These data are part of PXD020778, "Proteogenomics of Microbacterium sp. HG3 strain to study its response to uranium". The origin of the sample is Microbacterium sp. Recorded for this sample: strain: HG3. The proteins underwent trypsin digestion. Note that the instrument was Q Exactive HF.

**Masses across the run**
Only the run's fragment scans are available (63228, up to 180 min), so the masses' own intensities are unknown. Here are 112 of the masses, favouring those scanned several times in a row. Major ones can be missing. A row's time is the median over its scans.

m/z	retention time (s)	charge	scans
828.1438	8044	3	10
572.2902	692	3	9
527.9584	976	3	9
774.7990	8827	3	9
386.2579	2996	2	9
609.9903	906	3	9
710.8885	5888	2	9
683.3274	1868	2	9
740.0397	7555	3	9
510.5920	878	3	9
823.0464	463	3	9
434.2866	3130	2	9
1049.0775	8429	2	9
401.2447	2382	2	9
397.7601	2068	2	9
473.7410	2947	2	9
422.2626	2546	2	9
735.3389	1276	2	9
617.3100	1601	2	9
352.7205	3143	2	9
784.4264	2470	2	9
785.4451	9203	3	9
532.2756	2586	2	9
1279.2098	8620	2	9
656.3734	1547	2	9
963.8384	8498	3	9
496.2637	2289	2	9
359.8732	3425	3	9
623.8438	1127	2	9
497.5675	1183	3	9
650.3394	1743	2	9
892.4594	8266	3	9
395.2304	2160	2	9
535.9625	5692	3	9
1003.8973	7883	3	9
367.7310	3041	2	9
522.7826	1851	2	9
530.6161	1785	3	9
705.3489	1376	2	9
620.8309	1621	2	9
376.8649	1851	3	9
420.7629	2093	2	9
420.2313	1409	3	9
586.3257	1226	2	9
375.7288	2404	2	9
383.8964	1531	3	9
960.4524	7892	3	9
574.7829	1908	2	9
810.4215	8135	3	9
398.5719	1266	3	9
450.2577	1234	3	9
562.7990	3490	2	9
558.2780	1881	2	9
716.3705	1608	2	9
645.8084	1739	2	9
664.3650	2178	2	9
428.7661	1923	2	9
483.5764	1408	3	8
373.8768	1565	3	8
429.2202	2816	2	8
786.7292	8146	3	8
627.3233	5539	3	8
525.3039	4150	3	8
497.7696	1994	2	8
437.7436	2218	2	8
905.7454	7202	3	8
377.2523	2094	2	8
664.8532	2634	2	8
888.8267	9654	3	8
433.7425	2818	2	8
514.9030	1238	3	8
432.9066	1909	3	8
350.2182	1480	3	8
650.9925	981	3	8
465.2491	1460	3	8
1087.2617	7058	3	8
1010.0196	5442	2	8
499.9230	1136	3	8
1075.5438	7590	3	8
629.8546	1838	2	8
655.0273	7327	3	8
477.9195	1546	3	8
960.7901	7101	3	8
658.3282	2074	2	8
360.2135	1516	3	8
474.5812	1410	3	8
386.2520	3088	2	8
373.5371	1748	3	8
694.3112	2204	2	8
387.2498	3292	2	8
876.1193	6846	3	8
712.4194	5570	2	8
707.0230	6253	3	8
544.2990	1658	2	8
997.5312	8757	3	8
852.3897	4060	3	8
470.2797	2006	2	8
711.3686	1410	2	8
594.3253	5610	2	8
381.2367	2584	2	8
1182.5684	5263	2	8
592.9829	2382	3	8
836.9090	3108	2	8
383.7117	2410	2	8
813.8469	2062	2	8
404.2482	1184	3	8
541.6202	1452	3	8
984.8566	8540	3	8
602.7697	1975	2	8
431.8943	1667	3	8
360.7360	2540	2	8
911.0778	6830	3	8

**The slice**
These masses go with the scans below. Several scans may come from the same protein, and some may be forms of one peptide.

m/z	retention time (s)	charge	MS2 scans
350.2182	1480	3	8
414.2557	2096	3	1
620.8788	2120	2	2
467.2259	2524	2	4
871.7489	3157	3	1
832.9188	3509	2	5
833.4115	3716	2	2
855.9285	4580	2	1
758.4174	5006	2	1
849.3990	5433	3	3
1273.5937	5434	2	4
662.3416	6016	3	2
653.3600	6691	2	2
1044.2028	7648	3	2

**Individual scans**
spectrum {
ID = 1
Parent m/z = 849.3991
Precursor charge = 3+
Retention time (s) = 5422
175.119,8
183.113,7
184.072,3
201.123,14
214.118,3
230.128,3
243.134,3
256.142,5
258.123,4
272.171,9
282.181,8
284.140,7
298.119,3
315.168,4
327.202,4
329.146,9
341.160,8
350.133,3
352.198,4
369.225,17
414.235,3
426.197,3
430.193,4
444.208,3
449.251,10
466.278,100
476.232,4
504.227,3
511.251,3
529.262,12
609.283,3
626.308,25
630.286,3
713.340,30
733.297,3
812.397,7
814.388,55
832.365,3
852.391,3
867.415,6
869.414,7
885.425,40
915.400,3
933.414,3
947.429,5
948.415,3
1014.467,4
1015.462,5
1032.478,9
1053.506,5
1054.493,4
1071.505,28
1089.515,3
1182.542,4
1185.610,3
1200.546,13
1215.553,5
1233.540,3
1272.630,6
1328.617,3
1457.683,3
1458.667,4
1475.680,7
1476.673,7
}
Top hit: VTVNDPWGYGGSLEWATSC(cam)PPPR [99%]
Assigned peaks: {"175.119": "y1", "272.171": "y2", "369.225": "y3", "466.278": "y4", "713.340": "y6", "814.388": "y7", "885.425": "y8", "1071.505": "y9", "1200.546": "y10", "1457.683": "y13", "201.123": "b2", "414.235": "b4", "529.262": "b5", "626.308": "b6", "812.397": "b7", "869.414": "b8", "1032.478": "b9", "1475.680": "b14", "352.198": "y3-NH3", "449.251": "y4-NH3", "867.415": "y8-H2O", "1182.542": "y10-H2O", "183.113": "b2-H2O", "282.181": "b3-H2O", "511.251": "b5-H2O", "609.283": "b6-NH3", "852.391": "b8-NH3", "1014.467": "b9-H2O", "1215.553": "b12-H2O", "1328.617": "b13-H2O", "214.118": "int VN", "230.128": "int WA-CO", "243.134": "int LE", "258.123": "int WA", "284.140": "int PW", "315.168": "int TVN", "329.146": "int VND", "341.160": "int PWG", "426.197": "int VNDP", "430.193": "int TVND", "504.227": "int PWGY", "1015.462": "b9-H2O iso1", "1476.673": "b14 iso1"}

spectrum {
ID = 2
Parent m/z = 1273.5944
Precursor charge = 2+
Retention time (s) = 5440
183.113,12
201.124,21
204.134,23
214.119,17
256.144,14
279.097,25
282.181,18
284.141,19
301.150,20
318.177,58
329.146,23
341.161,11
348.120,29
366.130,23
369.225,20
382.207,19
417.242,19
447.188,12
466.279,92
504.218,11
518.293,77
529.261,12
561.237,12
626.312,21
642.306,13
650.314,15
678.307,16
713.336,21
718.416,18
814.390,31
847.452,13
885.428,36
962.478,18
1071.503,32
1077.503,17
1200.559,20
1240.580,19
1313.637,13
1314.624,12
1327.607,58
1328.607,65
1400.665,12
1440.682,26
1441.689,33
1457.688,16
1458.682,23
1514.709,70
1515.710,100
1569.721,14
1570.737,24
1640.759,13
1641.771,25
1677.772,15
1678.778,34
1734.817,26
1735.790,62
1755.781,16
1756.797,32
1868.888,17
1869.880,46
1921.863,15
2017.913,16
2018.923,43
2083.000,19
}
Same neutral mass as scan 1, in a different charge state and at about the same time. Recurring here: scan 1's y3, y4, y6, y7, y8, y9, y10 and y13.
Top hit: VTVNDPWGYGGSLEWATSC(cam)PPPR [99%]
Assigned peaks: {"369.225": "y3", "466.279": "y4", "713.336": "y6", "814.390": "y7", "885.428": "y8", "1071.503": "y9", "1200.559": "y10", "1313.637": "y11", "1400.665": "y12", "1457.688": "y13", "1514.709": "y14", "1677.772": "y15", "2017.913": "y18", "201.124": "b2", "529.261": "b5", "626.312": "b6", "183.113": "b2-H2O", "282.181": "b3-H2O", "329.146": "int VND", "341.161": "int PWG", "1458.682": "y13 iso1", "1515.710": "y14 iso1"}
Apparently also in the isolation window: YDSVGGVLDAEISYDDESITVNGK (2+), giving y2 204.134, b2 279.097, y3 318.177, b3 366.130, y5 518.293, b7 678.307, y7 718.416, y8 847.452, y9 962.478, y10 1077.503, y11 1240.580, y12 1327.607, y13 1440.682, y15 1640.759, y17 1868.888

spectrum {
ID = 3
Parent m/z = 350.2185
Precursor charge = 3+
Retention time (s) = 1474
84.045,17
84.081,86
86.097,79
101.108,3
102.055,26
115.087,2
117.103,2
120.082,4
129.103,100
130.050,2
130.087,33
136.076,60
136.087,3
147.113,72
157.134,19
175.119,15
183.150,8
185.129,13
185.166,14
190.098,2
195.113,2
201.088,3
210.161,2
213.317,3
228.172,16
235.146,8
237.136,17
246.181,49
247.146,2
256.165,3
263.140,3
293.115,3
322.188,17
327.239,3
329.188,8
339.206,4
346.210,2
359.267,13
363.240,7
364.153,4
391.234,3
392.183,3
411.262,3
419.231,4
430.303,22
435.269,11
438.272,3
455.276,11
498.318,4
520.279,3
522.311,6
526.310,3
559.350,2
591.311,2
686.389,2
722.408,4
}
Top hit: VKVYEAIVK [99%]
Assigned peaks: {"147.113": "y1", "246.181": "y2", "359.267": "y3", "430.303": "y4", "559.350": "y5", "722.408": "y6", "228.172": "b2", "327.239": "b3", "129.103": "y1-H2O", "130.087": "y1-NH3", "210.161": "b2-H2O", "157.134": "int AI-CO", "185.129": "int AI", "201.088": "int EA", "235.146": "int VY-CO", "263.140": "int VY", "293.115": "int YE", "364.153": "int YEA", "391.234": "int KVY", "392.183": "int VYE", "520.279": "int KVYE", "84.045": "imm E-H2O", "84.081": "imm K-NH3", "86.097": "imm L/I", "101.108": "imm K", "102.055": "imm E", "136.076": "imm Y"}

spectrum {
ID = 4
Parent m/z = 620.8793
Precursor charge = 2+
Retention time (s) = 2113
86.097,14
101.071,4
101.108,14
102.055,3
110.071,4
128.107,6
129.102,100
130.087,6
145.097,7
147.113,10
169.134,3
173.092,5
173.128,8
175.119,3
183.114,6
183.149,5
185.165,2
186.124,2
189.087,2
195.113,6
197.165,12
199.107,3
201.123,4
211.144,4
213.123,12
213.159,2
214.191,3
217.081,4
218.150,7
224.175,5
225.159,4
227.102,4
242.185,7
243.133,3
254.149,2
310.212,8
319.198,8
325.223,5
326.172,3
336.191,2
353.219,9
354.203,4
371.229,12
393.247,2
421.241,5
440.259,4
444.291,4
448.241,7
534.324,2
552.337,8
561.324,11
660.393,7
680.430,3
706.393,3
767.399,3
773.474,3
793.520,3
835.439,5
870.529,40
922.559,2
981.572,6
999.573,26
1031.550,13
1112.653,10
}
Top hit: KIEPIVLETAK [99%]
Assigned peaks: {"147.113": "y1", "218.150": "y2", "319.198": "y3", "448.241": "y4", "561.324": "y5", "660.393": "y6", "773.474": "y7", "870.529": "y8", "999.573": "y9", "1112.653": "y10", "242.185": "b2", "371.229": "b3", "680.430": "b6", "793.520": "b7", "922.559": "b8", "129.102": "y1-H2O", "130.087": "y1-NH3", "201.123": "y2-NH3", "981.572": "y9-H2O", "224.175": "b2-H2O", "225.159": "b2-NH3", "353.219": "b3-H2O", "354.203": "b3-NH3", "101.108": "a1", "214.191": "a2", "145.097": "int TA-CO", "173.092": "int TA", "183.149": "int PI-CO", "185.165": "int IV-CO", "199.107": "int EP-CO", "211.144": "int PI", "213.159": "int IV", "227.102": "int EP", "243.133": "int IE", "310.212": "int PIV", "552.337": "int PIVLE", "86.097": "imm L/I", "102.055": "imm E"}

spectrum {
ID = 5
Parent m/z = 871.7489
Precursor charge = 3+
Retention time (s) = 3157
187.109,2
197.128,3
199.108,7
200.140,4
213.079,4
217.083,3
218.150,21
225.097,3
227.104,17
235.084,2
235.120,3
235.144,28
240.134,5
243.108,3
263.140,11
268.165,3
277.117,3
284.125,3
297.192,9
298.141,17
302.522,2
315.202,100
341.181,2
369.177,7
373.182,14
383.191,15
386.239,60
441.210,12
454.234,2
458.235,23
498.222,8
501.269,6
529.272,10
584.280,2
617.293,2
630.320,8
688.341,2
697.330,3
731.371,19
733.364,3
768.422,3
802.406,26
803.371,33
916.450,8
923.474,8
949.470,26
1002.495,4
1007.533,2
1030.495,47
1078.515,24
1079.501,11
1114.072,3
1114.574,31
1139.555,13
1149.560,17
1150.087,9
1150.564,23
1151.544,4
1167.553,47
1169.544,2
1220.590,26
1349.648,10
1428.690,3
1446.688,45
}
Top hit: SERPAFDLNHPEAAEFATTAPGER [99%]
Assigned peaks: {"458.235": "y4", "529.272": "y5", "630.320": "y6", "731.371": "y7", "802.406": "y8", "949.470": "y9", "1078.515": "y10", "1149.560": "y11", "1220.590": "y12", "1446.688": "y14", "217.083": "b2", "373.182": "b3", "688.341": "b6", "803.371": "b7", "916.450": "b8", "1030.495": "b9", "1167.553": "b10", "584.280": "b10^2", "697.330": "b12^2", "441.210": "y4-NH3", "1002.495": "a9", "1139.555": "a10", "199.108": "int PE-CO", "227.104": "int PE", "235.120": "int HP", "277.117": "int EF", "284.125": "int PGE", "298.141": "int PEA", "369.177": "int PEAA", "498.222": "int PEAAE", "1150.564": "y11 iso1"}
Apparently also in the isolation window: YVFEEFAARPRPAAPAAPVADAPAK (3+), giving y2 218.150, b2 263.140, y3 315.202, y4 386.239, y5 501.269, y8 768.422

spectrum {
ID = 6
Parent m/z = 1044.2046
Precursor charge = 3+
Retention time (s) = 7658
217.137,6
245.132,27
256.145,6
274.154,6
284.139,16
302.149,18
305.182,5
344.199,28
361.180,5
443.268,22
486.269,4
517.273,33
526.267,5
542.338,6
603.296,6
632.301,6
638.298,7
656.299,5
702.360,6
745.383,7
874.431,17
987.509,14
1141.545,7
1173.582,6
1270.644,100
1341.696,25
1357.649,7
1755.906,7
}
Top hit: unidentified

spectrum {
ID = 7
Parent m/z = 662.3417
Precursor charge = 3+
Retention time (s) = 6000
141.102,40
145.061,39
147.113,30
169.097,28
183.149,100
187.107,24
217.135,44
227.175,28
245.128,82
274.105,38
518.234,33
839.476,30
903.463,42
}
Top hit: SGEPFPAPISVGYM(ox)YILK [90%]
Assigned peaks: {"147.113": "y1", "903.463": "y7", "145.061": "b2", "274.105": "b3", "518.234": "b5"}

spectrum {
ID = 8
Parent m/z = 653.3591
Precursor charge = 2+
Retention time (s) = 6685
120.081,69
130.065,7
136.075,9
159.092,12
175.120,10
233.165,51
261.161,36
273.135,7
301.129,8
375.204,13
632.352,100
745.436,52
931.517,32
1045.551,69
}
Top hit: IFNWIGTLWR [99%]
Assigned peaks: {"175.120": "y1", "632.352": "y5", "745.436": "y6", "931.517": "y7", "1045.551": "y8", "261.161": "b2", "375.204": "b3", "233.165": "a2", "273.135": "int NW-CO", "301.129": "int NW", "120.081": "imm F", "159.092": "imm W"}

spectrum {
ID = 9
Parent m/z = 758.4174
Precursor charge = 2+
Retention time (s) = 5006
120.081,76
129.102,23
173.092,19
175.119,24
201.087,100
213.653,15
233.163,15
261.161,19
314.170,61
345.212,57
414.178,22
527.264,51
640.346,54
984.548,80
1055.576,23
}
Top hit: AELFAPGMQIIPTK [90%]
Assigned peaks: {"345.212": "y3", "984.548": "y9", "1055.576": "y10", "201.087": "b2", "314.170": "b3", "129.102": "y1-H2O", "173.092": "a2", "233.163": "int LF-CO", "261.161": "int LF", "414.178": "int PGMQ", "527.264": "int PGMQI", "640.346": "int PGMQII", "120.081": "imm F"}

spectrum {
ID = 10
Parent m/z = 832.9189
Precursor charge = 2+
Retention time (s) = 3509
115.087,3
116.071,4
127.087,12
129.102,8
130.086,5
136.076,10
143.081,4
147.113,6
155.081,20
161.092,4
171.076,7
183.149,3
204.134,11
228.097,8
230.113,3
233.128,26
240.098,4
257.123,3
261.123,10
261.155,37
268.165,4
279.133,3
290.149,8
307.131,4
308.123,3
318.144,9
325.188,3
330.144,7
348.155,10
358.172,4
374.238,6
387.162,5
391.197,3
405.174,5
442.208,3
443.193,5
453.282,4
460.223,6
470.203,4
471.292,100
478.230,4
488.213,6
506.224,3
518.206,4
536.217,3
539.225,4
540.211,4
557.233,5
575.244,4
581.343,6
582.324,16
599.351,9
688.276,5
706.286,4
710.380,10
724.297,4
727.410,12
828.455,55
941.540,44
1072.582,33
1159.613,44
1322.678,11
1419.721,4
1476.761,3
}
Top hit: STGPYSMITQQPLGGK [99%]
Assigned peaks: {"147.113": "y1", "204.134": "y2", "261.155": "y3", "374.238": "y4", "471.292": "y5", "599.351": "y6", "727.410": "y7", "828.455": "y8", "941.540": "y9", "1072.582": "y10", "1159.613": "y11", "1322.678": "y12", "1419.721": "y13", "1476.761": "y14", "506.224": "b5", "724.297": "b7", "129.102": "y1-H2O", "130.086": "y1-NH3", "582.324": "y6-NH3", "171.076": "b2-H2O", "228.097": "b3-H2O", "488.213": "b5-H2O", "575.244": "b6-H2O", "706.286": "b7-H2O", "161.092": "a2", "478.230": "a5", "127.087": "int GP-CO", "155.081": "int GP", "230.113": "int TQ", "233.128": "int PY-CO", "257.123": "int QQ", "261.123": "int PY", "268.165": "int PLG", "318.144": "int GPY", "325.188": "int PLGG", "330.144": "int PYS-H2O", "348.155": "int PYS", "358.172": "int TQQ", "405.174": "int GPYS", "136.076": "imm Y"}

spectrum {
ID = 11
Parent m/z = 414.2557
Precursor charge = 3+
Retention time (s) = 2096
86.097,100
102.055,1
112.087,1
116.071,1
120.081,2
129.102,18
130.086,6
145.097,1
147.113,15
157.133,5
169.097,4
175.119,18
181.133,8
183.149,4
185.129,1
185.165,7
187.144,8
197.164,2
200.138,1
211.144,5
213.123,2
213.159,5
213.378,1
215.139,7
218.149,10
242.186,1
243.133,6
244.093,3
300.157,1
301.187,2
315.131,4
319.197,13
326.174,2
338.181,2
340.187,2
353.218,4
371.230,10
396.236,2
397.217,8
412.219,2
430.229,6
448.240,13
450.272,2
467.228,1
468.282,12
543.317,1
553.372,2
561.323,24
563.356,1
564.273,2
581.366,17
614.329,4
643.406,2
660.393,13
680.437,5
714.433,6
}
Same neutral mass as scan 4, at another charge and at about the same time. Recurring here: scan 4's b3, b6, y1, y2, y3, y4, y5 and y6.
Top hit: KIEPIVLETAK [99%]
Assigned peaks: {"147.113": "y1", "218.149": "y2", "319.197": "y3", "448.240": "y4", "561.323": "y5", "660.393": "y6", "242.186": "b2", "371.230": "b3", "468.282": "b4", "581.366": "b5", "680.437": "b6", "129.102": "y1-H2O", "130.086": "y1-NH3", "200.138": "y2-H2O", "301.187": "y3-H2O", "430.229": "y4-H2O", "543.317": "y5-H2O", "353.218": "b3-H2O", "450.272": "b4-H2O", "563.356": "b5-H2O", "553.372": "a5", "183.149": "int PI-CO", "185.165": "int IV-CO", "211.144": "int PI", "213.159": "int IV", "215.139": "int IE-CO", "243.133": "int IE", "340.187": "int IEP", "86.097": "imm L/I", "102.055": "imm E"}

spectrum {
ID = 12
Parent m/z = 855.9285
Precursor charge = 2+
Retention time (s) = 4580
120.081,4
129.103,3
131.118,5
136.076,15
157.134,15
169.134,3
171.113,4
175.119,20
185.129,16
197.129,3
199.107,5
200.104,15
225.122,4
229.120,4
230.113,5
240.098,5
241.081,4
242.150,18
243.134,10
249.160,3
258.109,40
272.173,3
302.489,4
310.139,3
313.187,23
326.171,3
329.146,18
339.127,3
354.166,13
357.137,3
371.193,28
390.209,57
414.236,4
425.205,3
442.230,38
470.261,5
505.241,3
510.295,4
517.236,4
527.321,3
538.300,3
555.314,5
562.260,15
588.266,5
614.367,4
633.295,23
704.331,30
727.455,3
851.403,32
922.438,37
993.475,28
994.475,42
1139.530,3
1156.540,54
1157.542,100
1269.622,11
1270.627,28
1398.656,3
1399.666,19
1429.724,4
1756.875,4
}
Top hit: LAQEIYAAFAAGDGASR [99%]
Assigned peaks: {"175.119": "y1", "390.209": "y4", "505.241": "y5", "562.260": "y6", "633.295": "y7", "704.331": "y8", "851.403": "y9", "922.438": "y10", "993.475": "y11", "1156.540": "y12", "1269.622": "y13", "1398.656": "y14", "185.129": "b2", "313.187": "b3", "442.230": "b4", "555.314": "b5", "425.205": "b4-NH3", "157.134": "a2", "414.236": "a4", "527.321": "a5", "200.104": "int AQ", "225.122": "int EI-H2O", "230.113": "int QE-CO", "240.098": "int QE-H2O", "243.134": "int EI", "258.109": "int QE", "329.146": "int AQE", "120.081": "imm F", "136.076": "imm Y"}
Apparently also in the isolation window: IQEVLDLPTESQDDEKIAASLPR (3+), giving b2 242.150, y2 272.173, b3 371.193, b4 470.261, y13 1429.724, y16 1756.875

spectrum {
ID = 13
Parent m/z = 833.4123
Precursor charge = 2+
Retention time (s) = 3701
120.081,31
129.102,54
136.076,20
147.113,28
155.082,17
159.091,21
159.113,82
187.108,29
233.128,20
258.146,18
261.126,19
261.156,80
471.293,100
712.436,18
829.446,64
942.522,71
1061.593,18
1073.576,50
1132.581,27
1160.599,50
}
Top hit: STGPYSMITQQ(deam)PLGGK [50%]; STGPYSMITQ(deam)QPLGGK [40%]
The fragments leave the site open.
Assigned peaks, assuming the first: {"147.113": "y1", "261.156": "y3", "471.293": "y5", "829.446": "y8", "942.522": "y9", "1073.576": "y10", "1160.599": "y11", "129.102": "y1-H2O", "187.108": "y2-NH3", "155.082": "int GP", "136.076": "imm Y"}

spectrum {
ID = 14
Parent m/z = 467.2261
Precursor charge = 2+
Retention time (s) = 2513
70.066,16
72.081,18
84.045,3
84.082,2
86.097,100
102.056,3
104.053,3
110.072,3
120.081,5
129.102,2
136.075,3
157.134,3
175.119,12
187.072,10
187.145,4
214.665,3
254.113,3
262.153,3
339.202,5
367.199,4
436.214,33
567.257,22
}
Top hit: (pyro)-QAALMSSSR [99%]
Assigned peaks: {"175.119": "y1", "262.153": "y2", "436.214": "y4", "567.257": "y5", "254.113": "b3", "367.199": "b4", "84.045": "a1", "339.202": "a4", "86.097": "imm L/I", "104.053": "imm M"}

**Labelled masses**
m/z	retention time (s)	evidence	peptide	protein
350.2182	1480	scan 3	VKVYEAIVK	DNA-directed RNA polymerase subunit beta (A0ACD4B8C8)
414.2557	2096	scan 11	KIEPIVLETAK	-
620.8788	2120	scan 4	KIEPIVLETAK	-
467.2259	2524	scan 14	(pyro)-QAALMSSSR	ctaD1
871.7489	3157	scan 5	SERPAFDLNHPEAAEFATTAPGER	ctaD1
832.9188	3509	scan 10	STGPYSMITQQPLGGK	DNA-directed RNA polymerase subunit beta (A0ACD4B8C8)
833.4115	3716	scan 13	STGPYSMITQQ(deam)PLGGK (site uncertain)	DNA-directed RNA polymerase subunit beta (A0ACD4B8C8)
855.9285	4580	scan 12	LAQEIYAAFAAGDGASR	-
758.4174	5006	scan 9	AELFAPGMQIIPTK	ctaD1
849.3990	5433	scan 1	VTVNDPWGYGGSLEWATSC(cam)PPPR	ctaD1
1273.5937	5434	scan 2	VTVNDPWGYGGSLEWATSC(cam)PPPR	ctaD1
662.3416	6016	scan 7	SGEPFPAPISVGYM(ox)YILK	DNA-directed RNA polymerase subunit beta (A0ACD4B8C8)
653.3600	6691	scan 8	IFNWIGTLWR	ctaD1
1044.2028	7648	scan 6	not assigned	-

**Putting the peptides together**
- Scans 1, 2, 5, 8, 9 and 14: 5 peptides of Cytochrome c oxidase subunit 1 (ctaD1, A0A4Y4B317, Microbacterium maritypicum). These scans cover residues 24-32, 76-89, 354-363, 518-540 and 551-574 of its 577 residues.
- Scans 3, 7, 10 and 13: 3 peptides of DNA-directed RNA polymerase subunit beta (NMQ05_03935, A0ACD4B8C8, Microbacterium maritypicum). These scans cover residues 1005-1022, 1035-1050 and 1090-1098 of its 1167 residues.